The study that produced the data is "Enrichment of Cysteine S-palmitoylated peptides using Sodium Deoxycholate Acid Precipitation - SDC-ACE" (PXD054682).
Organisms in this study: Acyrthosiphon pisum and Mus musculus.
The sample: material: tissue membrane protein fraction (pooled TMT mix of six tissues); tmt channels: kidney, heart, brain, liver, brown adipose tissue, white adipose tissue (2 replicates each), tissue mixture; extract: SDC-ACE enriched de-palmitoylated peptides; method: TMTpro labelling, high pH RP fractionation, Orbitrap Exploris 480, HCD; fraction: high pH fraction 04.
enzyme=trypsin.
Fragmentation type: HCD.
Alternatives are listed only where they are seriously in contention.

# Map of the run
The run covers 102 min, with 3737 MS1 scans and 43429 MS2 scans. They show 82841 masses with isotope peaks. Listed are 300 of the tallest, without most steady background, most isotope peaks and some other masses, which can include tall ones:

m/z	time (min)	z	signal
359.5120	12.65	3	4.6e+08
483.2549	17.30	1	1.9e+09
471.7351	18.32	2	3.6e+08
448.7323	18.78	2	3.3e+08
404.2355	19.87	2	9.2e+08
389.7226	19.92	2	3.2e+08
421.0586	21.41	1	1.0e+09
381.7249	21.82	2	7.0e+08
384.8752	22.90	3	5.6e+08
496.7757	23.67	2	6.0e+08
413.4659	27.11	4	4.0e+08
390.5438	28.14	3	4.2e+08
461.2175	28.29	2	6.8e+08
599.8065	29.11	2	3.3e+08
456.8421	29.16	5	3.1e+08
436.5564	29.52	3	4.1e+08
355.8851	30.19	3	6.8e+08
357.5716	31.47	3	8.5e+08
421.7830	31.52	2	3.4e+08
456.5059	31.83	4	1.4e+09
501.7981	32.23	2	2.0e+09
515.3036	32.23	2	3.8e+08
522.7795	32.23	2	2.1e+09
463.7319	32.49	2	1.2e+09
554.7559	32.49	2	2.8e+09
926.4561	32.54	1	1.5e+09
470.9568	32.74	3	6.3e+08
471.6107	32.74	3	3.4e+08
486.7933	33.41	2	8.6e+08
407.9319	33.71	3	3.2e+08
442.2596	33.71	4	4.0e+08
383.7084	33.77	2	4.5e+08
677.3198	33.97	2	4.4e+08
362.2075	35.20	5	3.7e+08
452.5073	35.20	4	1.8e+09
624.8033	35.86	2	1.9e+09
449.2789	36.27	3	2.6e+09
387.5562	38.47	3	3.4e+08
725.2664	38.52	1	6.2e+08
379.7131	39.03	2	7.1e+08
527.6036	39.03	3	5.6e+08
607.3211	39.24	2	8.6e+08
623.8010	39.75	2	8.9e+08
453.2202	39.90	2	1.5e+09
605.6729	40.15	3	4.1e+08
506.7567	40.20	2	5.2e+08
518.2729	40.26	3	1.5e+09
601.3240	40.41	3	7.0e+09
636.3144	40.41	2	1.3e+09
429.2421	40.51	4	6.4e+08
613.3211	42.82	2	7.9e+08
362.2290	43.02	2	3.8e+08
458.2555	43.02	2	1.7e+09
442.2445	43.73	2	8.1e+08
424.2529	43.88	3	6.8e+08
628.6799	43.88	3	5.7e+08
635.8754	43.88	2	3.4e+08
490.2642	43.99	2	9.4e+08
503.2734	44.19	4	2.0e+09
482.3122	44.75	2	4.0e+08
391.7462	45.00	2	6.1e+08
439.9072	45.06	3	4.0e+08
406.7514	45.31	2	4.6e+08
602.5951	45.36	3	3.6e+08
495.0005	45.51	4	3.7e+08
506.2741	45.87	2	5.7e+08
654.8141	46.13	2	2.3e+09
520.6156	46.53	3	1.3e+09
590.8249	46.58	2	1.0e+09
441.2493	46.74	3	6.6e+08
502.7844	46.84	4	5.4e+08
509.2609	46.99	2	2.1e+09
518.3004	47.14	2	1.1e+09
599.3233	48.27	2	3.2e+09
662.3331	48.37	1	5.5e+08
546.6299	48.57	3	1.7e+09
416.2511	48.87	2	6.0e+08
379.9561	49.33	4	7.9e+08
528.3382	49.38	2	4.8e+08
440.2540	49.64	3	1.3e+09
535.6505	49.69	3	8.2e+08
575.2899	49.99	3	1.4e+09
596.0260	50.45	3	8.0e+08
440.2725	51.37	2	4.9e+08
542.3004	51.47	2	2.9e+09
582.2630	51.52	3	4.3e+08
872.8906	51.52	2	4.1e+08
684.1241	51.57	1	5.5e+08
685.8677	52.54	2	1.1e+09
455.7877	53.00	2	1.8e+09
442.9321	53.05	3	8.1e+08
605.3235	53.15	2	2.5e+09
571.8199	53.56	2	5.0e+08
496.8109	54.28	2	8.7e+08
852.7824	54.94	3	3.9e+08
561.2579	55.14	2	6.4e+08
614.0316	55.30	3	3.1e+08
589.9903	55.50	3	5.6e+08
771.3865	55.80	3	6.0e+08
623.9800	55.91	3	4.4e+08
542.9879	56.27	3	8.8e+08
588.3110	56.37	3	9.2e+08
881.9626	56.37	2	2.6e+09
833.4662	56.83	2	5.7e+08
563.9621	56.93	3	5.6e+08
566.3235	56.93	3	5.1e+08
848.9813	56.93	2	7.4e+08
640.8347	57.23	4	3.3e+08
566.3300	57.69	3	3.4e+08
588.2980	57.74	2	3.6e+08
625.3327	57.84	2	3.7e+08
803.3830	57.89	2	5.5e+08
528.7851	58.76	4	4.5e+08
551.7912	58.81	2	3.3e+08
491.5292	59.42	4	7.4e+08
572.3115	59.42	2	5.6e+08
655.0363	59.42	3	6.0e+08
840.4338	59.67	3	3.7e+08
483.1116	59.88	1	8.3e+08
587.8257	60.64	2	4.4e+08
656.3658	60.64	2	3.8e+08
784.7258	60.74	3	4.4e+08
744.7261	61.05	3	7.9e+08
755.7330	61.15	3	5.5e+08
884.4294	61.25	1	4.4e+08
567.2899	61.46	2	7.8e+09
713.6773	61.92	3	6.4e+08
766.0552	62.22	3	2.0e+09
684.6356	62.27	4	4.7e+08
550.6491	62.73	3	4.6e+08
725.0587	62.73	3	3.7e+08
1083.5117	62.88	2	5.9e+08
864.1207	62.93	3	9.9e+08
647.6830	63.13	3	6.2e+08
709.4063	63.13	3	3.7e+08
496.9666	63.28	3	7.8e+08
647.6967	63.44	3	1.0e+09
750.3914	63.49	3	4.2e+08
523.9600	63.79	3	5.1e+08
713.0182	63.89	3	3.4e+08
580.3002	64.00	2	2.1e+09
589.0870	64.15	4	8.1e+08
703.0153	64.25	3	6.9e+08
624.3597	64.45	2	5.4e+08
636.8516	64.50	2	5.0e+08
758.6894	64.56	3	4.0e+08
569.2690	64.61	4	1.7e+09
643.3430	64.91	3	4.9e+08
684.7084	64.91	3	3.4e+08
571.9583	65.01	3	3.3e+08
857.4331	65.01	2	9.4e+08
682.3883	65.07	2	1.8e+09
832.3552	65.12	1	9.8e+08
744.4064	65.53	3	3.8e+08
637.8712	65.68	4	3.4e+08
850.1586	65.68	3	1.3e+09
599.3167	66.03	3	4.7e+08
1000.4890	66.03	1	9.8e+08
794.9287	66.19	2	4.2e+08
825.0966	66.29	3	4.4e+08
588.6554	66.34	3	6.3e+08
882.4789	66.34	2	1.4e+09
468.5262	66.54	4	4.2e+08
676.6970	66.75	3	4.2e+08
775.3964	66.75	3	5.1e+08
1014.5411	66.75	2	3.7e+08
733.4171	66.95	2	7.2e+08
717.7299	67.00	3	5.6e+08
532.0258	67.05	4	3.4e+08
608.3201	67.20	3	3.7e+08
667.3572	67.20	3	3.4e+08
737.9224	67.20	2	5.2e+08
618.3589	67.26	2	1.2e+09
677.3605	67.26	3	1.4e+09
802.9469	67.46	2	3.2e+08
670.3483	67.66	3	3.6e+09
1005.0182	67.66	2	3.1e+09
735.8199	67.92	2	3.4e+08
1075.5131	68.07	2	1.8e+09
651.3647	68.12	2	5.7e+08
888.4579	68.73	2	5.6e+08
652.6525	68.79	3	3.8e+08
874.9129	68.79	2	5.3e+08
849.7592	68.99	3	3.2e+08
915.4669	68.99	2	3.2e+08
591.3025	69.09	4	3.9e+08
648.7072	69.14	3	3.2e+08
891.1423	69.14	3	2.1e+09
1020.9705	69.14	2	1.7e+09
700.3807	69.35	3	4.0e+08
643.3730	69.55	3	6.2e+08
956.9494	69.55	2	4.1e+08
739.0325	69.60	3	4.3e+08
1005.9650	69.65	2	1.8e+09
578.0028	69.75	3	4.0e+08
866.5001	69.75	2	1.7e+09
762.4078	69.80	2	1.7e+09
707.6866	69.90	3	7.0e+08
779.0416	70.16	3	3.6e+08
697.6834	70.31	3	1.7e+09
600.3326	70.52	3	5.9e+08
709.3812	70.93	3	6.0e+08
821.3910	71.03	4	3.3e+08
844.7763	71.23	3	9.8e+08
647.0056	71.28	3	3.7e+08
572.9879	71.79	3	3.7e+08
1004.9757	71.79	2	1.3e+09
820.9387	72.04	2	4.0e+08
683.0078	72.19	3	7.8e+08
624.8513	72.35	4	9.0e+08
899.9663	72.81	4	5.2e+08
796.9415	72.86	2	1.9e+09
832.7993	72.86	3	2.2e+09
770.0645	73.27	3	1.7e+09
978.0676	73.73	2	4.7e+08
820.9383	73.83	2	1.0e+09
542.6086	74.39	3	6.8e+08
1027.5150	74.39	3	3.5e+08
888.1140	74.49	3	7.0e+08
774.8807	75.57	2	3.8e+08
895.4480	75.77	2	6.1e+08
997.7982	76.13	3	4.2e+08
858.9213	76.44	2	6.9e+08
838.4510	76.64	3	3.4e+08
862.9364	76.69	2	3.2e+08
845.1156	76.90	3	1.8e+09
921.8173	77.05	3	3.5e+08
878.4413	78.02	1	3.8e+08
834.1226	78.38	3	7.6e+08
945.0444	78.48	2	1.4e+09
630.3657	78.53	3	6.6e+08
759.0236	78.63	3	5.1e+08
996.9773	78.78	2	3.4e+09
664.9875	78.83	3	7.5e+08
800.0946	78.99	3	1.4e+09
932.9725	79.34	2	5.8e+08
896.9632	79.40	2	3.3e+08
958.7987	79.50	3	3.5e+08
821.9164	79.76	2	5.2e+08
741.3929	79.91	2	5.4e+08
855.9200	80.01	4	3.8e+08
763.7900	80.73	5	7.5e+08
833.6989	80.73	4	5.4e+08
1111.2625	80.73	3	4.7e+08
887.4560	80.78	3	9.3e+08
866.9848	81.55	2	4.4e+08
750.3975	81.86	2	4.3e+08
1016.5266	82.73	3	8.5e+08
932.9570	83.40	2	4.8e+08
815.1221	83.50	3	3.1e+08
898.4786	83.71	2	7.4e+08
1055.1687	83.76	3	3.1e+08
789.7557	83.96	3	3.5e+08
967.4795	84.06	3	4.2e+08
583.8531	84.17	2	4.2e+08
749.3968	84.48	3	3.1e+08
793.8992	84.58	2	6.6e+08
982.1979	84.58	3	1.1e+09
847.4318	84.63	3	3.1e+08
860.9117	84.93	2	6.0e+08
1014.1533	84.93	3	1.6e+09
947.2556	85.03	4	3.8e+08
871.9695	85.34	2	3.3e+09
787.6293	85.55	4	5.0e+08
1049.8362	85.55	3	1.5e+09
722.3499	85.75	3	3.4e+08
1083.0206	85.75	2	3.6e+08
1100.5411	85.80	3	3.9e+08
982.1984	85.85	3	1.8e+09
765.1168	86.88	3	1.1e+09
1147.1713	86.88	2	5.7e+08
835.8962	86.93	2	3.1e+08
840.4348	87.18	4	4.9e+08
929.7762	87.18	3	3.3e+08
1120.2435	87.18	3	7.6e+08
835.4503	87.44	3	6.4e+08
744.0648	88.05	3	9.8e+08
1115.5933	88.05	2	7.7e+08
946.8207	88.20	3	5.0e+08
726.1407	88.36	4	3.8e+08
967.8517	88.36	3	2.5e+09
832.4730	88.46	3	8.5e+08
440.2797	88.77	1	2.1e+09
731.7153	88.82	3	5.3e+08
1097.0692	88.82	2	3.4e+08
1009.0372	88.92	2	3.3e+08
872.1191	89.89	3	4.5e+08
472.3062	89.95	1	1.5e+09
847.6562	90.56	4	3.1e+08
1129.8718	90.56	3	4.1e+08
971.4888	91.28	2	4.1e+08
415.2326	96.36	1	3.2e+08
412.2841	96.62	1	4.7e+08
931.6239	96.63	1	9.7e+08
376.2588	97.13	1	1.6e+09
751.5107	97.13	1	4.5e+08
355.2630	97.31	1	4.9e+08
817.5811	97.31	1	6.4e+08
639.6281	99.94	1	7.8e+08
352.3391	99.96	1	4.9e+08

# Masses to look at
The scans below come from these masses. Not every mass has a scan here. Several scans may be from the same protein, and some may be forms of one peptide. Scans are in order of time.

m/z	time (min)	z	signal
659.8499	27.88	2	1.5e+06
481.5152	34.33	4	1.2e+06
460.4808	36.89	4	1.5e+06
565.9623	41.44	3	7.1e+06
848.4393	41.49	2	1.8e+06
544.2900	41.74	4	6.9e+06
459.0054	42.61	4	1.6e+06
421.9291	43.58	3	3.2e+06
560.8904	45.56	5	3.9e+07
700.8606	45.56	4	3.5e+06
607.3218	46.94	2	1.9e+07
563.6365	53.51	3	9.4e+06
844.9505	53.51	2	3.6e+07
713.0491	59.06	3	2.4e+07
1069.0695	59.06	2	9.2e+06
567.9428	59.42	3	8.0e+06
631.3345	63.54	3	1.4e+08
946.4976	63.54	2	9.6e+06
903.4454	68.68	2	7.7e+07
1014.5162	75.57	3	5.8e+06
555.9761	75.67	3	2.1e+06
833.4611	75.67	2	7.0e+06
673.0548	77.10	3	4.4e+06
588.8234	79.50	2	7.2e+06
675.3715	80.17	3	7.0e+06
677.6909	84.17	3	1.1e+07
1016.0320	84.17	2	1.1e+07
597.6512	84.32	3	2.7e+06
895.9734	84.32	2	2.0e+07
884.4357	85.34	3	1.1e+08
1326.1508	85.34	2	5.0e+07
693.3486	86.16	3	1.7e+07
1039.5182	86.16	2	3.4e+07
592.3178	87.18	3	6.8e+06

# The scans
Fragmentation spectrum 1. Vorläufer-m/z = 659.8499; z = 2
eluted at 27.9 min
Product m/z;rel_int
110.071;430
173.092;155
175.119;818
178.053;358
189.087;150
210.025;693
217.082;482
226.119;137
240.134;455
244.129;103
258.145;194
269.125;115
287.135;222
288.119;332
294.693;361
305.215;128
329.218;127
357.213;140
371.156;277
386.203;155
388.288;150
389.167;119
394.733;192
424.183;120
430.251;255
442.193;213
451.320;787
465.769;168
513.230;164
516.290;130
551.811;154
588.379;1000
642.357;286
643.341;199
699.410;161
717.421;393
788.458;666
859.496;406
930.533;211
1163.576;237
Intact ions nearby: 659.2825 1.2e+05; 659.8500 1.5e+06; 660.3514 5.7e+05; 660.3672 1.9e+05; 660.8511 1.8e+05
Interpretation: SEATAAAEHK[TMTpro]
Probability correct: 0.99
From: Phosphoenolpyruvate carboxykinase, cytosolic [GTP] (Pck1, Q9Z2V4)
Peak identities: 110.071 [imm(H)], 173.092 [internal AT], 189.087 [a2], 217.082 [b2], 226.119 [internal ATA-H2O], 244.129 [internal ATA], 288.119 [b3], 305.215 [cleaved tag], 371.156 [b4-H2O], 389.167 [b4], 430.251 [y5++], 442.193 [b5-H2O], 451.320 [y1], 465.769 [y6++], 513.230 [b6-H2O], 516.290 [y7++], 551.811 [y8++], 588.379 [y2], 699.410 [y3-H2O], 717.421 [y3], 788.458 [y4], 859.496 [y5], 930.533 [y6]

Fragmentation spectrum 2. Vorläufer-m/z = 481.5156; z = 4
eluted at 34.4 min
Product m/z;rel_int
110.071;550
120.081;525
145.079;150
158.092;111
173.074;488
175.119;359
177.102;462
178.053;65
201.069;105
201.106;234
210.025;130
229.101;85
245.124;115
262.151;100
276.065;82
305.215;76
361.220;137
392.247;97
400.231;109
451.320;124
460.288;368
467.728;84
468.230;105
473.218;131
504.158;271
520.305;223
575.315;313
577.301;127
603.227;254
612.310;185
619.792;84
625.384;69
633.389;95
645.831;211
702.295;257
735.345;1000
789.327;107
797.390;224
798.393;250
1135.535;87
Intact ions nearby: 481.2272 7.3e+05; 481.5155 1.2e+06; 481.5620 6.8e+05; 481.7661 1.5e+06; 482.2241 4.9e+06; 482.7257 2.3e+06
Interpretation: [TMTpro]-SQIHC[Carbamidomethyl]RPDSSK[TMTpro]
Probability correct: 0.90
From: Leucine-rich repeat-containing protein 7 (Lrrc7, Q80TE7)
Peak identities: 110.071 [imm(H)], 305.215 [cleaved tag], 392.247 [b1], 451.320 [y1], 520.305 [b2], 577.301 [y7++], 625.384 [y3], 633.389 [b3], 645.831 [y8++]

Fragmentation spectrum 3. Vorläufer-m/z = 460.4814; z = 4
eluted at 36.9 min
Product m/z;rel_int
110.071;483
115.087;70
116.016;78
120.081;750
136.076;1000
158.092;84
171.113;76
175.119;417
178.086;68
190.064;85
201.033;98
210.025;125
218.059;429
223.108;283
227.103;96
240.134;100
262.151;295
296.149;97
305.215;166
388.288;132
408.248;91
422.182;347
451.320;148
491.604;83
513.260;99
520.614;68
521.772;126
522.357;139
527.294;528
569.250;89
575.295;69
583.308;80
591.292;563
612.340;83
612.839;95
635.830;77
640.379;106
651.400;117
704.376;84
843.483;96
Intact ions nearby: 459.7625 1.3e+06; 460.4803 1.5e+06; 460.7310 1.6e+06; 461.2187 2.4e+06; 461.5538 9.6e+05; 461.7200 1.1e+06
Interpretation: IC[Carbamidomethyl]K[TMTpro]HPESNFC[Carbamidomethyl]SR
Probability correct: 0.75
From: Alcohol dehydrogenase 1 (Adh1, P00329), if the peptide is right
Peak identities: 110.071 [imm(H)], 120.081 [imm(F)], 158.092 [y1-NH3], 175.119 [y1], 262.151 [y2], 305.215 [cleaved tag], 422.182 [y3], 569.250 [y4], 635.830 [b8++], 843.483 [b4]

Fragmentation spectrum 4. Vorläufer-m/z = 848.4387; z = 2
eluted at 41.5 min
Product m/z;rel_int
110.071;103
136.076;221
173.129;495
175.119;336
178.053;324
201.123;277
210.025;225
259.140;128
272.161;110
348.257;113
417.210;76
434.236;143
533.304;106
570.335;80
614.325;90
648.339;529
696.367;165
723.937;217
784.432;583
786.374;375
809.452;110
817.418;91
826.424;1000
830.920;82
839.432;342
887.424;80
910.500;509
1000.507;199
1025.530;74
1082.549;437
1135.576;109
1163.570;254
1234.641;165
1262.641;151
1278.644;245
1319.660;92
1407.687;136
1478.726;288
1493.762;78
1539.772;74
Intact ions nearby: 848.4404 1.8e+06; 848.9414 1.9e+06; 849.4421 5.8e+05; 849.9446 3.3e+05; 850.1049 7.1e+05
Interpretation: TVAEGRGDTLYVGTTR
Probability correct: 0.99
From: Echinoderm microtubule-associated protein-like 2 (Eml2, Q7TNG5)
Peak identities: 136.076 [imm(Y)], 173.129 [a2], 175.119 [y1], 201.123 [b2], 259.140 [y2-NH3], 272.161 [b3], 417.210 [y4-NH3], 434.236 [y4], 533.304 [y5], 614.325 [b6], 648.339 [y12++], 696.367 [y6], 786.374 [b8], 809.452 [y7], 839.432 [parent-H2O++], 887.424 [b9], 910.500 [y8], 1000.507 [b10], 1025.530 [y9], 1082.549 [y10], 1135.576 [a11], 1163.570 [b11], 1234.641 [a12], 1262.641 [b12], 1278.644 [y12-NH3], 1319.660 [b13], 1407.687 [y13-NH3], 1478.726 [y14-NH3]

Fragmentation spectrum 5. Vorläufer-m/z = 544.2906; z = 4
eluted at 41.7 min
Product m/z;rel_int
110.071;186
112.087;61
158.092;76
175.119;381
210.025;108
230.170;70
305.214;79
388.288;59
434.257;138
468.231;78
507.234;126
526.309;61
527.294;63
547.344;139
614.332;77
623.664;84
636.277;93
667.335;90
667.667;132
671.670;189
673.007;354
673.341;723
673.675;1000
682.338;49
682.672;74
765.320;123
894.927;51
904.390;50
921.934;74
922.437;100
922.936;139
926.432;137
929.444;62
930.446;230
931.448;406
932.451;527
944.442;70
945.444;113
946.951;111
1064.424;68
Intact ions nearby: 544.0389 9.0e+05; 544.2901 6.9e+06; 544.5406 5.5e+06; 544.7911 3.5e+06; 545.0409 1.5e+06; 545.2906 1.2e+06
Interpretation: [TMTpro]-ELNK[TMTpro]C[Carbamidomethyl]REENSMR
Probability correct: 0.99
From: Leucine-rich repeat protein SHOC-2 (Shoc2, O88520)
Peak identities: 112.087 [imm(R-NH3)], 158.092 [y1-NH3], 175.119 [y1], 305.214 [cleaved tag], 434.257 [b1], 507.234 [y4], 547.344 [b2], 623.664 [b10+++], 636.277 [y5], 765.320 [y6], 904.390 [y7-NH3], 1064.424 [y8-NH3]

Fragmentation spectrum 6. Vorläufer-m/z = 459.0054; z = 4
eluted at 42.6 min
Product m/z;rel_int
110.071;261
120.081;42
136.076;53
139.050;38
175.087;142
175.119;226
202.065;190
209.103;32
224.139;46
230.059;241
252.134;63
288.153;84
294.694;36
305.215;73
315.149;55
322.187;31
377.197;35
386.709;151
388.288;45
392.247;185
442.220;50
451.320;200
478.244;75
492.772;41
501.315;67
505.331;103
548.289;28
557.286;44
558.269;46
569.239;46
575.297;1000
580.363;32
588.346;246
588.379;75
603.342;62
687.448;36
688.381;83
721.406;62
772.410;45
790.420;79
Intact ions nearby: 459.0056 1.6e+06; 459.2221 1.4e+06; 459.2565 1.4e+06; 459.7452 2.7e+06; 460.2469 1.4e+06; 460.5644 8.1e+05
Interpretation: [TMTpro]-SLTDQHC[Carbamidomethyl]VHK[TMTpro]
Probability correct: 0.99
From: Nonsense-mediated mRNA decay factor SMG8 (Smg8, Q8VE18)
Peak identities: 110.071 [imm(H)], 294.694 [y2++], 305.215 [cleaved tag], 392.247 [b1], 451.320 [y1], 492.772 [y5++], 505.331 [b2], 548.289 [y6-NH3++], 588.379 [y2], 687.448 [y3], 721.406 [b4]

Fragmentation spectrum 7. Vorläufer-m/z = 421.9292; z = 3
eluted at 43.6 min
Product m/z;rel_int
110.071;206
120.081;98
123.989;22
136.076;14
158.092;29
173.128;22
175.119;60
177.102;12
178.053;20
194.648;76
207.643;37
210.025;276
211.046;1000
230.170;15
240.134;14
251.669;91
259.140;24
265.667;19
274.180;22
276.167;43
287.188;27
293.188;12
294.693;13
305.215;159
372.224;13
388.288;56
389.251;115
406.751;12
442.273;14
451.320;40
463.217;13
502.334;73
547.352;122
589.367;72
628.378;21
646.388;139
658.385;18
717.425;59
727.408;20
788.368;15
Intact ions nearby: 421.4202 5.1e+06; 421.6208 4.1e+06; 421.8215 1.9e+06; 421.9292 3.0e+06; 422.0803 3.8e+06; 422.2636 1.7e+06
Interpretation: K[TMTpro]NAGSLLTR
Probability correct: 0.50
Next best: [TMTpro]-KNAGSLLTR, probability 0.50
Localization is not certain.
From: V-type proton ATPase subunit C 1 (Atp6v1c1, Q9Z1G3)
Peak identities (best match): 158.092 [y1-NH3], 175.119 [y1], 251.669 [y4++], 259.140 [y2-NH3], 265.667 [b2-NH3++], 274.180 [b2++], 276.167 [y2], 305.215 [cleaved tag], 372.224 [y3-NH3], 389.251 [y3], 502.334 [y4], 547.352 [b2], 589.367 [y5], 628.378 [y6-H2O], 646.388 [y6], 658.385 [b4-NH3], 717.425 [y7]

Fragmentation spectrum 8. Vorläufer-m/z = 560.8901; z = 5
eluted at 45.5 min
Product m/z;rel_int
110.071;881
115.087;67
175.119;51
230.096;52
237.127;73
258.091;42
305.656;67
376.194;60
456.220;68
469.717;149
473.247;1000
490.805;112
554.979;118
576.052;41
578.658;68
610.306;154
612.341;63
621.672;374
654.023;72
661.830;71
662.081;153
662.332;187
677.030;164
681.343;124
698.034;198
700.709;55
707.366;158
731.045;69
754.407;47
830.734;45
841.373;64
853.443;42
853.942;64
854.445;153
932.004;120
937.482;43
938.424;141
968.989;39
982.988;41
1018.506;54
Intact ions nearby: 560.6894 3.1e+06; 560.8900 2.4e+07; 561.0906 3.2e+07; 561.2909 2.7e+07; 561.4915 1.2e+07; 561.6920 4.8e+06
Interpretation: [TMTpro]-NK[TMTpro]EWRPQDAEPC[Carbamidomethyl]AHPNSR
Probability correct: 0.99
From: Phosphoenolpyruvate carboxykinase, cytosolic [GTP] (Pck1, Q9Z2V4)
Peak identities: 110.071 [imm(H)], 175.119 [y1], 230.096 [internal PC[Carbamidomethyl]-CO], 237.127 [y4++], 258.091 [internal PC[Carbamidomethyl]], 305.656 [y5++], 376.194 [y3], 456.220 [y4-NH3], 469.717 [y8++], 473.247 [y4], 490.805 [b3++], 554.979 [b8+++], 578.658 [b9+++], 610.306 [y5], 621.672 [b10+++], 654.023 [b11+++], 681.343 [y6], 707.366 [b12+++], 731.045 [b13+++], 841.373 [y7], 932.004 [b10++], 938.424 [y8]

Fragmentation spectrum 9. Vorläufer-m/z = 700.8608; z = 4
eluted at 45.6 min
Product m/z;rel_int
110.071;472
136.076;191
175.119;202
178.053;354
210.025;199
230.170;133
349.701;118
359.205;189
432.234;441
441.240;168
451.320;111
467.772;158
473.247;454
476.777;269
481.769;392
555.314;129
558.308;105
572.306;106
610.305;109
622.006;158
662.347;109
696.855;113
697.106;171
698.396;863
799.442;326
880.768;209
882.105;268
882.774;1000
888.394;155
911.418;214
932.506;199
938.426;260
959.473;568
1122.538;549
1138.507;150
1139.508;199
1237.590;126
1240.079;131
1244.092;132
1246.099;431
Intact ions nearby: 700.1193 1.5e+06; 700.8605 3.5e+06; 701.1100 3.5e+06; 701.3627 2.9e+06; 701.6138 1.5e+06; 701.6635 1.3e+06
The same neutral mass as scan 8, at another charge and at about the same time. Shared peaks include scan 8's y1, y4, y5 and y8.
Interpretation: [TMTpro]-NK[TMTpro]EWRPQDAEPC[Carbamidomethyl]AHPNSR
Probability correct: 0.90
From: Phosphoenolpyruvate carboxykinase, cytosolic [GTP] (Pck1, Q9Z2V4)
Peak identities: 110.071 [imm(H)], 175.119 [y1], 473.247 [y4], 610.305 [y5], 938.426 [y8], 1138.507 [y10], 1139.508 [y10 isotope]

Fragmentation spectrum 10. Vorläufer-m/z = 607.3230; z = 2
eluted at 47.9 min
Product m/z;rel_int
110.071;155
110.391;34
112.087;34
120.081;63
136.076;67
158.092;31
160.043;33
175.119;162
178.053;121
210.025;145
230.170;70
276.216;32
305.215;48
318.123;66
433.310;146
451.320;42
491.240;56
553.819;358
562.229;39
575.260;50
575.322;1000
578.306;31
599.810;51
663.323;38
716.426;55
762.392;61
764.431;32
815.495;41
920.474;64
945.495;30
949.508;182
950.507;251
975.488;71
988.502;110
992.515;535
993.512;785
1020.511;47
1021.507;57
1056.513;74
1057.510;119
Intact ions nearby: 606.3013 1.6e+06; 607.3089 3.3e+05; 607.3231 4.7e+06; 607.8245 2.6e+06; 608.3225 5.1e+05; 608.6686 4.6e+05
Interpretation: [TMTpro]-M[Oxidation]VATGVC[Carbamidomethyl]R
Probability correct: 0.90
From: Alcohol dehydrogenase 1 (Adh1, P00329)
Peak identities: 112.087 [imm(R-NH3)], 158.092 [y1-NH3], 175.119 [y1], 305.215 [cleaved tag], 318.123 [y2-NH3], 491.240 [y4], 575.260 [y5-NH3], 575.322 [parent-CH4SO++], 663.323 [y6], 716.426 [b5-CH4SO], 762.392 [y7], 815.495 [b6-CH4SO], 1021.507 [b7-H2O]

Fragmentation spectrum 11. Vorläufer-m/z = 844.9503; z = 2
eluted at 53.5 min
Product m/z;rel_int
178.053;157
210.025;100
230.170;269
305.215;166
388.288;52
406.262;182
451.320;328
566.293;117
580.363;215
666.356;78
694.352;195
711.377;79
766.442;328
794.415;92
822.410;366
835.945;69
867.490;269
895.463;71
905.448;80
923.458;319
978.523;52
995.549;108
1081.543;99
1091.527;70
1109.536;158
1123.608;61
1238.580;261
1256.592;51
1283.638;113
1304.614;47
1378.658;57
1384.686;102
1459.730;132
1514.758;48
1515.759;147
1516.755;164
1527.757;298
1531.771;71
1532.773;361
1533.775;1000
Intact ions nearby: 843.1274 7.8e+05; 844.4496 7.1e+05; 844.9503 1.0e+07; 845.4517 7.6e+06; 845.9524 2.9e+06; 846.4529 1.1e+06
Interpretation: [TMTpro]-TC[Carbamidomethyl]QQTWEK[TMTpro]
Probability correct: 0.99
From: V-type proton ATPase subunit C 1 (Atp6v1c1, Q9Z1G3)
Peak identities: 305.215 [cleaved tag], 406.262 [b1], 451.320 [y1], 566.293 [b2], 580.363 [y2], 666.356 [a3], 694.352 [b3], 766.442 [y3], 794.415 [a4], 822.410 [b4], 835.945 [parent-H2O++], 867.490 [y4], 895.463 [a5], 905.448 [b5-H2O], 923.458 [b5], 978.523 [y5-NH3], 995.549 [y5], 1081.543 [a6], 1091.527 [b6-H2O], 1109.536 [b6], 1123.608 [y6], 1238.580 [b7], 1283.638 [y7]

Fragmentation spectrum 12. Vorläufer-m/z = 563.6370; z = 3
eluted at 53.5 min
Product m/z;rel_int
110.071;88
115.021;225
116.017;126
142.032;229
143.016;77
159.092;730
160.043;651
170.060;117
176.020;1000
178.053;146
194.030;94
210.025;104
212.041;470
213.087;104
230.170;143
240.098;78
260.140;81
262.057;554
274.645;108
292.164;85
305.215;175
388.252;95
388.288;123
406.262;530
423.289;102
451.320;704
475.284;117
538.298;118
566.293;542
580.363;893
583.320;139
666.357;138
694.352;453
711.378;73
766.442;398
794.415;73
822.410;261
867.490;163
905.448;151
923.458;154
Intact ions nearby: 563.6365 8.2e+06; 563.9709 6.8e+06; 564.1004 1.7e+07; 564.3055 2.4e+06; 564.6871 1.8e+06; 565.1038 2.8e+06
The same neutral mass as scan 11, in a different charge state and at about the same time. Shared peaks include that scan's b2, b3, b4, b5, y1, y2, y3 and y4.
Interpretation: [TMTpro]-TC[Carbamidomethyl]QQTWEK[TMTpro]
Probability correct: 0.99
From: V-type proton ATPase subunit C 1 (Atp6v1c1, Q9Z1G3)
Peak identities: 159.092 [imm(W)], 305.215 [cleaved tag], 406.262 [b1], 451.320 [y1], 538.298 [a2], 566.293 [b2], 580.363 [y2], 666.357 [a3], 694.352 [b3], 766.442 [y3], 794.415 [a4], 822.410 [b4], 867.490 [y4], 905.448 [b5-H2O], 923.458 [b5]

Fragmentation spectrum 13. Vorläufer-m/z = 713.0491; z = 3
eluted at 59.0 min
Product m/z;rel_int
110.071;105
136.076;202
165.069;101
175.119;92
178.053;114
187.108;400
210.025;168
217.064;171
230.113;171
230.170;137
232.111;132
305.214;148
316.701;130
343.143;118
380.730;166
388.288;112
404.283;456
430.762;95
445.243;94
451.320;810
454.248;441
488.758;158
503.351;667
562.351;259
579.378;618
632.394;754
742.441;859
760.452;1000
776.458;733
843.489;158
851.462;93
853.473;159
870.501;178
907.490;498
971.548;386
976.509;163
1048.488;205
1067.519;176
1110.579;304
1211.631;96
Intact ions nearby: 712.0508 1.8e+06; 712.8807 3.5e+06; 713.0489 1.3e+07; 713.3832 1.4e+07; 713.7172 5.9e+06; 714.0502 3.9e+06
Interpretation: [TMTpro]-VVEQM[Oxidation]C[Carbamidomethyl]VTQYQK[TMTpro]
Probability correct: 0.99
From: Major prion protein (Prnp, P04925)
Peak identities: 136.076 [imm(Y)], 230.113 [internal TQ], 305.214 [cleaved tag], 404.283 [b1], 451.320 [y1], 503.351 [b2], 562.351 [y2-NH3], 579.378 [y2], 632.394 [b3], 742.441 [y3], 760.452 [b4], 843.489 [b5-CH4SO], 853.473 [y4-NH3], 870.501 [y4], 907.490 [b5], 971.548 [y5], 1067.519 [b6]

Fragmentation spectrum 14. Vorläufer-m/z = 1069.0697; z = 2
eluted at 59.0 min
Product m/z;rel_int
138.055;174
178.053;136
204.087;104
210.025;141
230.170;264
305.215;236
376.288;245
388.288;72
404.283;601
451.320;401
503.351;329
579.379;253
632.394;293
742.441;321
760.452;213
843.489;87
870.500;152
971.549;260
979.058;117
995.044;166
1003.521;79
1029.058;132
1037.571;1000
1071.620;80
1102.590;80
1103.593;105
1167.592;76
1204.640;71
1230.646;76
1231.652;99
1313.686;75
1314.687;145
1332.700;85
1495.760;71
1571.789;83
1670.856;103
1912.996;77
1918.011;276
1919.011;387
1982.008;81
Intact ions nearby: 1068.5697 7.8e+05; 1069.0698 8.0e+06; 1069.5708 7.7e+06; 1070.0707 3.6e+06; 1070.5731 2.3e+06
The same neutral mass as scan 13, in a different charge state and at about the same time. Shared peaks include scan 13's b2, b3, b4, y1, y2, y3, y4 and y5.
Interpretation: [TMTpro]-VVEQM[Oxidation]C[Carbamidomethyl]VTQYQK[TMTpro]
Probability correct: 0.99
From: Major prion protein (Prnp, P04925)
Peak identities: 305.215 [cleaved tag], 376.288 [a1], 404.283 [b1], 451.320 [y1], 503.351 [b2], 579.379 [y2], 632.394 [b3], 742.441 [y3], 760.452 [b4], 843.489 [b5-CH4SO], 870.500 [y4], 971.549 [y5], 1003.521 [b6-CH4SO], 1102.590 [b7-CH4SO], 1103.593 [b7-CH4SO isotope], 1230.646 [y7], 1231.652 [y7 isotope], 1313.686 [y8-CH4SO]

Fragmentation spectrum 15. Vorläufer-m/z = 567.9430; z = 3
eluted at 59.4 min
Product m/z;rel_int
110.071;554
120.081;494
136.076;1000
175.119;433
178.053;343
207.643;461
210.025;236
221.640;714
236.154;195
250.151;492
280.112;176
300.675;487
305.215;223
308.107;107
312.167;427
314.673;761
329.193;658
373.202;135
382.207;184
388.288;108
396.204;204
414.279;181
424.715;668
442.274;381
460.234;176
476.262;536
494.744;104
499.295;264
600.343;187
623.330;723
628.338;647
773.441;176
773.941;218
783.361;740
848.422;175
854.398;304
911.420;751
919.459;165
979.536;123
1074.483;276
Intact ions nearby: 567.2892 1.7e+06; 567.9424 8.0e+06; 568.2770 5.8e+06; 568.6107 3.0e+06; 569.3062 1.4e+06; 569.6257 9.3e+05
Interpretation: [TMTpro]-HGEYGAC[Carbamidomethyl]FFPGR
Probability correct: 0.99
From: BLOC-2 complex member HPS5 (Hps5, P59438)
Peak identities: 110.071 [imm(H)], 120.081 [imm(F)], 136.076 [imm(Y)], 175.119 [y1], 221.640 [b1++], 250.151 [b2++], 280.112 [internal C[Carbamidomethyl]F-CO], 305.215 [cleaved tag], 308.107 [internal C[Carbamidomethyl]F], 312.167 [y5++], 314.673 [b3++], 329.193 [y3], 396.204 [b4++], 414.279 [a1], 424.715 [b5++], 442.274 [b1], 460.234 [b6++], 476.262 [y4], 499.295 [b2], 600.343 [a3], 623.330 [y5], 628.338 [b3], 783.361 [y6], 848.422 [b5], 854.398 [y7], 911.420 [y8], 919.459 [b6], 1074.483 [y9]

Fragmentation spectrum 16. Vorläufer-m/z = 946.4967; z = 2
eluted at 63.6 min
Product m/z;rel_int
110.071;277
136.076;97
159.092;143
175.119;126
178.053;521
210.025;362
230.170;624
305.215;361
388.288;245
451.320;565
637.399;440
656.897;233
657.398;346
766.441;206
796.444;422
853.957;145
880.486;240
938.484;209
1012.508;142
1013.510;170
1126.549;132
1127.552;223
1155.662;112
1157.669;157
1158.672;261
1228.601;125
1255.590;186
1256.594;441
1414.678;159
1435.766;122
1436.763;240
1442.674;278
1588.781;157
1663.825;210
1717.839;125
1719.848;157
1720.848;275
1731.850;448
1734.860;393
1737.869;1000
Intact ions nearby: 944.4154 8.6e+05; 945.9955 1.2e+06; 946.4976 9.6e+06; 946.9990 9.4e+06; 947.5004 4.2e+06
Interpretation: WDYDK[TMTpro]NEWK[TMTpro]
Probability correct: 0.99
From: Cytochrome c oxidase subunit 4 isoform 1, mitochondrial (Cox4i1, P19783)
Peak identities: 136.076 [imm(Y)], 159.092 [imm(W)], 305.215 [cleaved tag], 451.320 [y1], 637.399 [y2], 656.897 [y5++], 657.398 [y5++ isotope], 766.441 [y3], 880.486 [y4], 1012.508 [b5], 1013.510 [b5 isotope], 1126.549 [b6], 1255.590 [b7]

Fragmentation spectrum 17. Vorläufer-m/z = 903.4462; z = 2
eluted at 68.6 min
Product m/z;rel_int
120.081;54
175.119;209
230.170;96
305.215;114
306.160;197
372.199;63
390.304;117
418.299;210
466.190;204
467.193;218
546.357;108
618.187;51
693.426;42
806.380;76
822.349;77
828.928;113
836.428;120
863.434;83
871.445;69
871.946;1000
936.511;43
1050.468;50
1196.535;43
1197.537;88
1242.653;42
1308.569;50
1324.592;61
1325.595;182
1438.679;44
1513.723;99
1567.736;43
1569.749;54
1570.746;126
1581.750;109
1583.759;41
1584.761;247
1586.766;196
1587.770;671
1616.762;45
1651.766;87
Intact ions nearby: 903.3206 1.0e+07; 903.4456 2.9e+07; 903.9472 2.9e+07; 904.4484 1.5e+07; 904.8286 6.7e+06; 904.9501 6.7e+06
Interpretation: [TMTpro]-IQFNESFAEM[Oxidation]NR
Probability correct: 0.90
From: Cytochrome c oxidase subunit 4 isoform 1, mitochondrial (Cox4i1, P19783)
Peak identities: 120.081 [imm(F)], 175.119 [y1], 305.215 [cleaved tag], 372.199 [y3-CH4SO], 390.304 [a1], 418.299 [b1], 546.357 [b2], 693.426 [b3], 806.380 [y7-CH4SO], 871.445 [parent-CH4SO++], 936.511 [b5], 1196.535 [y10-CH4SO], 1324.592 [y11-CH4SO]

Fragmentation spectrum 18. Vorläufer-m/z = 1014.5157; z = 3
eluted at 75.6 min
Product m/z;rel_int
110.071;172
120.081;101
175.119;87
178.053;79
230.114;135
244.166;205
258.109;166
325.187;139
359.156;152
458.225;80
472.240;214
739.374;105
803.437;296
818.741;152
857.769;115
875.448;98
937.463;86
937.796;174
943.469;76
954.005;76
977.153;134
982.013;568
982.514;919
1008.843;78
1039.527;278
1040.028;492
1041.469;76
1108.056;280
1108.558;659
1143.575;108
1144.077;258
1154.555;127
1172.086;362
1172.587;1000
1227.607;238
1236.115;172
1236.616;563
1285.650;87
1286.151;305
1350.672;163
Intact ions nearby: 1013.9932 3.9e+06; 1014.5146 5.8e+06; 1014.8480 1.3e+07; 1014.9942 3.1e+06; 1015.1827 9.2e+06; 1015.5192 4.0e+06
Interpretation: ITQEVQGAHDGGVFALC[Carbamidomethyl]ALRDGTLVSGGGR
Probability correct: 0.90
From: Echinoderm microtubule-associated protein-like 2 (Eml2, Q7TNG5)
Peak identities: 110.071 [imm(H)], 120.081 [imm(F)], 175.119 [y1], 325.187 [b3-H2O], 359.156 [internal TQE], 458.225 [internal TQEV], 472.240 [b4], 803.437 [y9], 982.013 [y20++], 982.514 [y20++ isotope], 1008.843 [parent-NH3+++], 1039.527 [y21++], 1040.028 [y21++ isotope], 1108.056 [y22++], 1108.558 [y22++ isotope], 1143.575 [y23++], 1144.077 [y23++ isotope], 1172.086 [y24++], 1227.607 [y25-NH3++], 1236.115 [y25++], 1285.650 [y26++]

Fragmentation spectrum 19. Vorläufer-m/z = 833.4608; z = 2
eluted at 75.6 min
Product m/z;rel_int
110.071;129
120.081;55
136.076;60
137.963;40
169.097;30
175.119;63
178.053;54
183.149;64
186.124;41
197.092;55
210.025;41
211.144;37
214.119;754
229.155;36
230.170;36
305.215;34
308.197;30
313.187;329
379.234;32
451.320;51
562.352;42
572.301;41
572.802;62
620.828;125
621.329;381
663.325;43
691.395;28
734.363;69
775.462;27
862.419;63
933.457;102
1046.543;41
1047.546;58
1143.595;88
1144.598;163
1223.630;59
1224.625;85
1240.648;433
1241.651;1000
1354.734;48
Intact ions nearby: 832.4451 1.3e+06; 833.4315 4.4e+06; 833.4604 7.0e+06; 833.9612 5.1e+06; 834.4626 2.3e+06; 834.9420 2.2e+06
Interpretation: VNVIPPLAQATINC[Carbamidomethyl]R
Probability correct: 0.99
From: N-fatty-acyl-amino acid synthase/hydrolase PM20D1 (Pm20d1, Q8C165)
Peak identities: 175.119 [y1], 183.149 [internal IP-CO], 186.124 [a2], 197.092 [b2-NH3], 211.144 [internal IP], 214.119 [b2], 308.197 [internal IPP], 313.187 [b3], 379.234 [internal PPLA], 572.301 [y10++], 620.828 [y11++], 663.325 [y5], 734.363 [y6], 862.419 [y7], 933.457 [y8], 1046.543 [y9], 1143.595 [y10], 1223.630 [y11-NH3], 1224.625 [y11-NH3 isotope], 1240.648 [y11]

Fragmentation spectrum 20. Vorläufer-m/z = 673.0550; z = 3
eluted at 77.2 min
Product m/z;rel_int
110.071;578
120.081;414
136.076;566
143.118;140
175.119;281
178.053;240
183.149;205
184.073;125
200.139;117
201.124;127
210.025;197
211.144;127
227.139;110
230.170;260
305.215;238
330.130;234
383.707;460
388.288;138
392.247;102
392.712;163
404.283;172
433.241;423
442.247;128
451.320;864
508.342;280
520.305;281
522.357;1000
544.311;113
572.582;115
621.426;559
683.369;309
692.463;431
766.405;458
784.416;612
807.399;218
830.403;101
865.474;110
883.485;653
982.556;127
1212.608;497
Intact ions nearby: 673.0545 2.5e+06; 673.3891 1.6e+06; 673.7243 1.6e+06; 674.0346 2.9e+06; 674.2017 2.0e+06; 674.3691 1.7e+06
Interpretation: [TMTpro]-SQYTVVDDIAVAK[TMTpro]
Probability correct: 0.99
From: Alcohol dehydrogenase 1 (Adh1, P00329)
Peak identities: 136.076 [imm(Y)], 201.124 [internal TV], 305.215 [cleaved tag], 330.130 [internal VDD], 392.247 [b1], 451.320 [y1], 520.305 [b2], 522.357 [y2], 621.426 [y3], 683.369 [b3], 692.463 [y4], 766.405 [b4-H2O], 784.416 [b4], 865.474 [b5-H2O], 883.485 [b5], 982.556 [b6], 1212.608 [b8]

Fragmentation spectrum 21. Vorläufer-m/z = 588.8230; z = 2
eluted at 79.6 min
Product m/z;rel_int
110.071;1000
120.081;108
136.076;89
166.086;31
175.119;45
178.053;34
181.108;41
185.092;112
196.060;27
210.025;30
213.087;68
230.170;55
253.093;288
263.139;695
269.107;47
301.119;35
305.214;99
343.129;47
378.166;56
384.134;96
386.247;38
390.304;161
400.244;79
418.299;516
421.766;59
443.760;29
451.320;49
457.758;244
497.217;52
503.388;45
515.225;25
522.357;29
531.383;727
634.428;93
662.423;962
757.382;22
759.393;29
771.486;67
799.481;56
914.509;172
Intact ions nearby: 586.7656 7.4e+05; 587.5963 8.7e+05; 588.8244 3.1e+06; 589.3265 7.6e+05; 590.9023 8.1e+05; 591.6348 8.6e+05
Interpretation: [TMTpro]-IIMHDPF
Probability correct: 0.99
From: Phosphoenolpyruvate carboxykinase, cytosolic [GTP] (Pck1, Q9Z2V4)
Peak identities: 110.071 [imm(H)], 120.081 [imm(F)], 166.086 [y1], 185.092 [internal DP-CO], 213.087 [internal DP], 253.093 [internal HD], 263.139 [y2], 269.107 [internal MH], 305.214 [cleaved tag], 378.166 [y3], 384.134 [internal MHD], 390.304 [a1], 400.244 [b4++], 418.299 [b1], 457.758 [b5++], 497.217 [y4-H2O], 503.388 [a2], 515.225 [y4], 531.383 [b2], 634.428 [a3], 662.423 [b3], 771.486 [a4], 799.481 [b4], 914.509 [b5]

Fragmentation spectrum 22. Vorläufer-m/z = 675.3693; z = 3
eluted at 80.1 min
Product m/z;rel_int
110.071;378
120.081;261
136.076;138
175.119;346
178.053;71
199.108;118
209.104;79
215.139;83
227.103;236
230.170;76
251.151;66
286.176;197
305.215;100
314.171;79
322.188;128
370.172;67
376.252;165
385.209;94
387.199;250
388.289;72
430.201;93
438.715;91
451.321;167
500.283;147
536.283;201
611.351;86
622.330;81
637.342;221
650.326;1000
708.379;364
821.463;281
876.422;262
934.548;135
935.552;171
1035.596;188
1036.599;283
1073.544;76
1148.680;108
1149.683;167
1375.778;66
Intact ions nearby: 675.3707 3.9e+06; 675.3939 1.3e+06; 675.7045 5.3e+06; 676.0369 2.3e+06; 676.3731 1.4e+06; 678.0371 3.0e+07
Interpretation: [TMTpro]-AC[Carbamidomethyl]NPELTLIAHLPDR
Probability correct: 0.99
From: Phosphoenolpyruvate carboxykinase, cytosolic [GTP] (Pck1, Q9Z2V4)
Peak identities: 110.071 [imm(H)], 175.119 [y1], 199.108 [internal PE-CO], 209.104 [internal AH], 215.139 [internal LT], 227.103 [internal PE], 251.151 [internal HL], 305.215 [cleaved tag], 322.188 [internal IAH], 370.172 [y3-NH3], 376.252 [b1], 387.199 [y3], 500.283 [y4], 536.283 [b2], 622.330 [a3], 637.342 [y5], 650.326 [b3], 708.379 [y6], 821.463 [y7], 876.422 [b5], 934.548 [y8], 1035.596 [y9], 1148.680 [y10]

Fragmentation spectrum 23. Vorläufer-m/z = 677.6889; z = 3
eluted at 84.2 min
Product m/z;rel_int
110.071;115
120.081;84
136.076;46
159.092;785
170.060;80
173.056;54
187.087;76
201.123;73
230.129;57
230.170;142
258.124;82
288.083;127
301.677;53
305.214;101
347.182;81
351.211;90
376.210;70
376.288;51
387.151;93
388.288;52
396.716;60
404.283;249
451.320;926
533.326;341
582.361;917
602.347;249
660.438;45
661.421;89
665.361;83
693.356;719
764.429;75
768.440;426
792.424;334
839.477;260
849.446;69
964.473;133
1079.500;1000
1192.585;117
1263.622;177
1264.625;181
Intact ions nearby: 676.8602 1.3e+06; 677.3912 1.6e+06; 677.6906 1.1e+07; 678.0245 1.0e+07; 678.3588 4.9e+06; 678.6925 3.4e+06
Interpretation: [TMTpro]-VEC[Carbamidomethyl]VGDDIAWMK[TMTpro]
Probability correct: 0.99
From: Phosphoenolpyruvate carboxykinase, cytosolic [GTP] (Pck1, Q9Z2V4)
Peak identities: 159.092 [imm(W)], 173.056 [internal GD], 230.129 [internal AW-CO], 258.124 [internal AW], 288.083 [internal GDD], 305.214 [cleaved tag], 376.210 [y3-NH3++], 376.288 [a1], 387.151 [internal VGDD], 404.283 [b1], 451.320 [y1], 533.326 [b2], 582.361 [y2], 665.361 [a3], 693.356 [b3], 764.429 [a4], 768.440 [y3], 792.424 [b4], 839.477 [y4], 849.446 [b5], 964.473 [b6], 1079.500 [b7], 1192.585 [b8], 1263.622 [b9], 1264.625 [b9 isotope]

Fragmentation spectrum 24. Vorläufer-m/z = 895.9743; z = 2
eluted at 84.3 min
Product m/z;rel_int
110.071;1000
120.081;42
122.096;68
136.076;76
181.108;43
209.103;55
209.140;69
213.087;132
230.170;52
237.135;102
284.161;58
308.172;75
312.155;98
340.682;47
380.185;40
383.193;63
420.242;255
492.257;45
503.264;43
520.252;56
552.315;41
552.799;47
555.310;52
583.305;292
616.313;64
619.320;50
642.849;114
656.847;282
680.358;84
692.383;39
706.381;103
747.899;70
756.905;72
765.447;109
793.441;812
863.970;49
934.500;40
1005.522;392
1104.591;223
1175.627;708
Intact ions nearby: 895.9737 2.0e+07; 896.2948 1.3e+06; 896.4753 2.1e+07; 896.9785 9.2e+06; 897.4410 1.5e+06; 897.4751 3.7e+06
Interpretation: [TMTpro]-DYPLPDVAHVTM[Oxidation]L
Probability correct: 0.99
From: Cytochrome c oxidase subunit 4 isoform 1, mitochondrial (Cox4i1, P19783)
Peak identities: 110.071 [imm(H)], 136.076 [imm(Y)], 181.108 [internal AH-CO], 209.103 [internal AH], 209.140 [internal HV-CO], 213.087 [internal PD], 237.135 [internal HV], 308.172 [internal VAH], 312.155 [internal PDV], 380.185 [y3], 383.193 [internal PDVA], 420.242 [b1], 520.252 [internal PDVAH], 552.315 [y5-CH4SO], 555.310 [a2], 583.305 [b2], 616.313 [y5], 619.320 [internal PDVAHV], 656.847 [b9++], 680.358 [b3], 706.381 [b10++], 747.899 [b11-H2O++], 756.905 [b11++], 765.447 [a4], 793.441 [b4], 863.970 [parent-CH4SO++], 934.500 [y9-CH4SO], 1005.522 [b6], 1104.591 [b7], 1175.627 [b8]

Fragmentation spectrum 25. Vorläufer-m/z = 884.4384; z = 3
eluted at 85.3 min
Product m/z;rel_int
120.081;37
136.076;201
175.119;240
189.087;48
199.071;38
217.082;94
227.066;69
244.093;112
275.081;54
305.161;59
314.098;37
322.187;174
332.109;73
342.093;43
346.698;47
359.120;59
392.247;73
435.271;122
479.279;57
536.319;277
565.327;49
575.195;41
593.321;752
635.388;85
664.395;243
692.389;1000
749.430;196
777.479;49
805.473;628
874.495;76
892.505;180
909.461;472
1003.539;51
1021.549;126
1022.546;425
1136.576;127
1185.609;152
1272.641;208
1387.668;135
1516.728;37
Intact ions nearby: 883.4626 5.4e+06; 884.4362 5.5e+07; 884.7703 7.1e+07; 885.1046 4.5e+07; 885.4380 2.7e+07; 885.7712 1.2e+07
Interpretation: [TMTpro]-SSNVLSEDQDSYLC[Carbamidomethyl]NVTLFR
Probability correct: 0.99
From: V-type proton ATPase subunit C 1 (Atp6v1c1, Q9Z1G3)
Peak identities: 120.081 [imm(F)], 136.076 [imm(Y)], 175.119 [y1], 189.087 [internal SE-CO], 199.071 [internal SE-H2O], 217.082 [internal SE], 244.093 [internal DQ], 275.081 [internal C[Carbamidomethyl]N], 305.161 [y2-NH3], 314.098 [internal SED-H2O], 322.187 [y2], 332.109 [internal SED], 359.120 [internal DQD], 392.247 [b1], 435.271 [y3], 479.279 [b2], 536.319 [y4], 565.327 [a3], 593.321 [b3], 635.388 [y5], 664.395 [a4], 692.389 [b4], 749.430 [y6], 777.479 [a5], 805.473 [b5], 874.495 [b6-H2O], 892.505 [b6], 909.461 [y7], 1003.539 [b7-H2O], 1021.549 [b7], 1022.546 [y8], 1136.576 [b8], 1185.609 [y9], 1272.641 [y10], 1387.668 [y11]

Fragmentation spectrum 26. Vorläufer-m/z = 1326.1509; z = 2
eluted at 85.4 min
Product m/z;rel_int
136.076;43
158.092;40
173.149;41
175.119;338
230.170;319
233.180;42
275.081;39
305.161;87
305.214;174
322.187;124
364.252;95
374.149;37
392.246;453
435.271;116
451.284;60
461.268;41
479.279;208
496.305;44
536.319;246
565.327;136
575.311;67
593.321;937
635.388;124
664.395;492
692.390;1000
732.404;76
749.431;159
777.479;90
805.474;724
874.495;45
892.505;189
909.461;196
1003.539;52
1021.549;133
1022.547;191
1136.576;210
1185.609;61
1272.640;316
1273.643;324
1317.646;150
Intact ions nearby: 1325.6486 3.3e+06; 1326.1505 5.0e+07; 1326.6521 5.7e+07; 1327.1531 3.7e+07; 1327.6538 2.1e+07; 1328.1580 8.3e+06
Same neutral mass as scan 25, in a different charge state and at about the same time. Recurring here: that scan's y3, y4, y5, y6, y7, y8, y9 and y10.
Interpretation: [TMTpro]-SSNVLSEDQDSYLC[Carbamidomethyl]NVTLFR
Probability correct: 0.99
From: V-type proton ATPase subunit C 1 (Atp6v1c1, Q9Z1G3)
Peak identities: 136.076 [imm(Y)], 158.092 [y1-NH3], 175.119 [y1], 275.081 [internal C[Carbamidomethyl]N], 305.161 [y2-NH3], 305.214 [cleaved tag], 322.187 [y2], 364.252 [a1], 374.149 [internal C[Carbamidomethyl]NV], 392.246 [b1], 435.271 [y3], 451.284 [a2], 461.268 [b2-H2O], 479.279 [b2], 536.319 [y4], 565.327 [a3], 575.311 [b3-H2O], 593.321 [b3], 635.388 [y5], 664.395 [a4], 692.390 [b4], 732.404 [y6-NH3], 749.431 [y6], 777.479 [a5], 805.474 [b5], 874.495 [b6-H2O], 892.505 [b6], 909.461 [y7], 1003.539 [b7-H2O], 1021.549 [b7], 1022.547 [y8], 1136.576 [b8], 1185.609 [y9], 1272.640 [y10], 1273.643 [y10 isotope], 1317.646 [parent-NH3++]

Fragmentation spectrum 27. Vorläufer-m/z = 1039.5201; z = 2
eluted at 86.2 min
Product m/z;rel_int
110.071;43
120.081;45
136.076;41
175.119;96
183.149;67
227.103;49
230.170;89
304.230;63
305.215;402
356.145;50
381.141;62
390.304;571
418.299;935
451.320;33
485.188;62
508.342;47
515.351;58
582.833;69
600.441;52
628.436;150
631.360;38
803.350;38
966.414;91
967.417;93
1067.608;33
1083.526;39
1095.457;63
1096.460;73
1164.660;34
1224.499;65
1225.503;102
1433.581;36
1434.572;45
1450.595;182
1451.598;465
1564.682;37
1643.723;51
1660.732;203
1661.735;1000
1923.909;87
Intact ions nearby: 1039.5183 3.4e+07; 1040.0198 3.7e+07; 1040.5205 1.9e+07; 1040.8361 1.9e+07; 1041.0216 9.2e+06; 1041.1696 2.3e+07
Interpretation: [TMTpro]-IPIPEEEYSC[Carbamidomethyl]FSFR
Probability correct: 0.99
From: Natural resistance-associated macrophage protein 2 (Slc11a2, P49282)
Peak identities: 120.081 [imm(F)], 136.076 [imm(Y)], 175.119 [y1], 227.103 [internal PE], 305.215 [cleaved tag], 356.145 [internal PEE], 390.304 [a1], 418.299 [b1], 485.188 [internal PEEE], 515.351 [b2], 600.441 [a3], 628.436 [b3], 803.350 [y6], 966.414 [y7], 967.417 [y7 isotope], 1095.457 [y8], 1096.460 [y8 isotope], 1224.499 [y9], 1433.581 [y11-NH3], 1434.572 [y11-NH3 isotope], 1450.595 [y11], 1660.732 [y13]

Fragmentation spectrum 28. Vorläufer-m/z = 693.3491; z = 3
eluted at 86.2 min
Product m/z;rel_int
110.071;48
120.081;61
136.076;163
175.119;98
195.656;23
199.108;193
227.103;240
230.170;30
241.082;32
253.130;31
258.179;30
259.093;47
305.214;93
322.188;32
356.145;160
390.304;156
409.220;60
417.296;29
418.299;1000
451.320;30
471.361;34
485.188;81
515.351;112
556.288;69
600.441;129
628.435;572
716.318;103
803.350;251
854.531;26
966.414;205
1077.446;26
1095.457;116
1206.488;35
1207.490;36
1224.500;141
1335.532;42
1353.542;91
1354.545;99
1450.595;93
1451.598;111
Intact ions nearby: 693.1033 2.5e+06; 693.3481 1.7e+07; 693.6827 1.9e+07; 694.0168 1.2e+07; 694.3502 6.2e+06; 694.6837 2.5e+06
The same neutral mass as scan 27, in a different charge state and at about the same time. The peaks in common include scan 27's b2, b3, y1, y6, y7, y8, y9 and y11.
Interpretation: [TMTpro]-IPIPEEEYSC[Carbamidomethyl]FSFR
Probability correct: 0.99
From: Natural resistance-associated macrophage protein 2 (Slc11a2, P49282)
Peak identities: 120.081 [imm(F)], 136.076 [imm(Y)], 175.119 [y1], 199.108 [internal PE-CO], 227.103 [internal PE], 241.082 [internal EE-H2O], 259.093 [internal EE], 305.214 [cleaved tag], 322.188 [y2], 356.145 [internal PEE], 390.304 [a1], 409.220 [y3], 418.299 [b1], 485.188 [internal PEEE], 515.351 [b2], 556.288 [y4], 600.441 [a3], 628.435 [b3], 716.318 [y5], 803.350 [y6], 854.531 [b5], 966.414 [y7], 1077.446 [y8-H2O], 1095.457 [y8], 1206.488 [y9-H2O], 1207.490 [y9-H2O isotope], 1224.500 [y9], 1335.532 [y10-H2O], 1353.542 [y10], 1354.545 [y10 isotope], 1450.595 [y11], 1451.598 [y11 isotope]

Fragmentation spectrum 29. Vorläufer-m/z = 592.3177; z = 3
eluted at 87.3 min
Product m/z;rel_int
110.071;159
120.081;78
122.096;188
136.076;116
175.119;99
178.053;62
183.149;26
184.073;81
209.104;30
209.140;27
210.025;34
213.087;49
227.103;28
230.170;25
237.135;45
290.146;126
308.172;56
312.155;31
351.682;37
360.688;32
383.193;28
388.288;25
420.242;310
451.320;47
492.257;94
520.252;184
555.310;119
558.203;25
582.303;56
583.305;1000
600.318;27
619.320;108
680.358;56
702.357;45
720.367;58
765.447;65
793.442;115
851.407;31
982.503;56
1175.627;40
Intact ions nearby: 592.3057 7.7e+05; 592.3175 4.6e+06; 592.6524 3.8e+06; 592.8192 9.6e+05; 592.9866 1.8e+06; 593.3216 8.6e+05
Against scan 24, the neutral mass is about 16.00 Da lighter. Shared peaks include that scan's b1, b2, b3, b4 and b8. Shifted by that mass: that scan's y5 to 600.318.
Interpretation: [TMTpro]-DYPLPDVAHVTML
Probability correct: 0.70
From: Cytochrome c oxidase subunit 4 isoform 1, mitochondrial (Cox4i1, P19783), if the peptide is right
Peak identities: 110.071 [imm(H)], 136.076 [imm(Y)], 209.104 [internal AH], 209.140 [internal HV-CO], 213.087 [internal PD], 237.135 [internal HV], 308.172 [internal VAH], 312.155 [internal PDV], 383.193 [internal PDVA], 420.242 [b1], 520.252 [internal PDVAH], 555.310 [a2], 582.303 [y5-H2O], 583.305 [b2], 600.318 [y5], 619.320 [internal PDVAHV], 680.358 [b3], 765.447 [a4], 793.442 [b4], 982.503 [y9], 1175.627 [b8]

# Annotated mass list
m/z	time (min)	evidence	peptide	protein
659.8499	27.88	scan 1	SEATAAAEHK[TMTpro]	Pck1
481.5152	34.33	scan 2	[TMTpro]-SQIHC[Carbamidomethyl]RPDSSK[TMTpro]	Lrrc7
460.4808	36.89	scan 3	IC[Carbamidomethyl]K[TMTpro]HPESNFC[Carbamidomethyl]SR (uncertain)	Adh1, if the peptide is right
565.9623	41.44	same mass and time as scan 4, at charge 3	TVAEGRGDTLYVGTTR	Eml2
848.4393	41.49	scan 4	TVAEGRGDTLYVGTTR	Eml2
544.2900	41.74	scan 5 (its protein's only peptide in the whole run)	[TMTpro]-ELNK[TMTpro]C[Carbamidomethyl]REENSMR	Shoc2 (rests on one peptide)
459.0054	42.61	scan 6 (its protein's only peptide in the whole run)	[TMTpro]-SLTDQHC[Carbamidomethyl]VHK[TMTpro]	Smg8 (rests on one peptide)
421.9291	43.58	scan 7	K[TMTpro]NAGSLLTR (site uncertain)	Atp6v1c1
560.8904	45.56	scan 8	[TMTpro]-NK[TMTpro]EWRPQDAEPC[Carbamidomethyl]AHPNSR	Pck1
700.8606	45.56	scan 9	[TMTpro]-NK[TMTpro]EWRPQDAEPC[Carbamidomethyl]AHPNSR	Pck1
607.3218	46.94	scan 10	[TMTpro]-M[Oxidation]VATGVC[Carbamidomethyl]R	Adh1
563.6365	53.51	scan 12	[TMTpro]-TC[Carbamidomethyl]QQTWEK[TMTpro]	Atp6v1c1
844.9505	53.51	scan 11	[TMTpro]-TC[Carbamidomethyl]QQTWEK[TMTpro]	Atp6v1c1
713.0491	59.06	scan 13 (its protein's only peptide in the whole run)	[TMTpro]-VVEQM[Oxidation]C[Carbamidomethyl]VTQYQK[TMTpro]	Prnp (rests on one peptide)
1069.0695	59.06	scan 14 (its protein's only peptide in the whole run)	[TMTpro]-VVEQM[Oxidation]C[Carbamidomethyl]VTQYQK[TMTpro]	Prnp (rests on one peptide)
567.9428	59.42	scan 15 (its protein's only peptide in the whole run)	[TMTpro]-HGEYGAC[Carbamidomethyl]FFPGR	Hps5 (rests on one peptide)
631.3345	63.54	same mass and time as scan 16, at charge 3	WDYDK[TMTpro]NEWK[TMTpro]	Cox4i1
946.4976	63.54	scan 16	WDYDK[TMTpro]NEWK[TMTpro]	Cox4i1
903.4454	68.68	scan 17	[TMTpro]-IQFNESFAEM[Oxidation]NR	Cox4i1
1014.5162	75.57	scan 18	ITQEVQGAHDGGVFALC[Carbamidomethyl]ALRDGTLVSGGGR	Eml2
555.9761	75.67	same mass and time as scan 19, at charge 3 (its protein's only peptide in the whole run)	VNVIPPLAQATINC[Carbamidomethyl]R	Pm20d1 (rests on one peptide)
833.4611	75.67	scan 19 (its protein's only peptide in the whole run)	VNVIPPLAQATINC[Carbamidomethyl]R	Pm20d1 (rests on one peptide)
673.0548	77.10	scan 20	[TMTpro]-SQYTVVDDIAVAK[TMTpro]	Adh1
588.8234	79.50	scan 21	[TMTpro]-IIMHDPF	Pck1
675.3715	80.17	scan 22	[TMTpro]-AC[Carbamidomethyl]NPELTLIAHLPDR	Pck1
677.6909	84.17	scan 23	[TMTpro]-VEC[Carbamidomethyl]VGDDIAWMK[TMTpro]	Pck1
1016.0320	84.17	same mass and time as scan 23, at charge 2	[TMTpro]-VEC[Carbamidomethyl]VGDDIAWMK[TMTpro]	Pck1
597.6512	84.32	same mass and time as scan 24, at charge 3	[TMTpro]-DYPLPDVAHVTM[Oxidation]L	Cox4i1
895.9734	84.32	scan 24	[TMTpro]-DYPLPDVAHVTM[Oxidation]L	Cox4i1
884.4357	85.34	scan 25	[TMTpro]-SSNVLSEDQDSYLC[Carbamidomethyl]NVTLFR	Atp6v1c1
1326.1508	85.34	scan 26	[TMTpro]-SSNVLSEDQDSYLC[Carbamidomethyl]NVTLFR	Atp6v1c1
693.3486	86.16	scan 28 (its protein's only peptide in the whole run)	[TMTpro]-IPIPEEEYSC[Carbamidomethyl]FSFR	Slc11a2 (rests on one peptide)
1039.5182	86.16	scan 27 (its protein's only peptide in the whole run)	[TMTpro]-IPIPEEEYSC[Carbamidomethyl]FSFR	Slc11a2 (rests on one peptide)
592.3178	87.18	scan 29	[TMTpro]-DYPLPDVAHVTML (uncertain)	Cox4i1, if the peptide is right

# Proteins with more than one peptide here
- Scans 1, 8, 9, 21, 22 and 23: 5 peptides of Phosphoenolpyruvate carboxykinase, cytosolic [GTP] (Pck1, Q9Z2V4). These scans cover residues 211-225, 305-316, 388-405, 462-471 and 474-480 of its 622 residues.
- Scans 4 and 18: 2 peptides of Echinoderm microtubule-associated protein-like 2 (Eml2, Q7TNG5). These scans cover residues 285-314 and 342-357 of its 649 residues.
- Scans 7, 11, 12, 25 and 26: 3 peptides of V-type proton ATPase subunit C 1 (Atp6v1c1, Q9Z1G3). These scans cover residues 14-21, 156-164 and 212-231 of its 382 residues.
- Scans 10 and 20: 2 peptides of Alcohol dehydrogenase 1 (Adh1, P00329). These scans cover residues 41-48 and 148-160 of its 375 residues. Scan 3 may belong here too.
- Scans 16, 17 and 24: 3 peptides of Cytochrome c oxidase subunit 4 isoform 1, mitochondrial (Cox4i1, P19783). These scans cover residues 43-55, 84-95 and 160-168 of its 169 residues. Scan 29 may belong here too.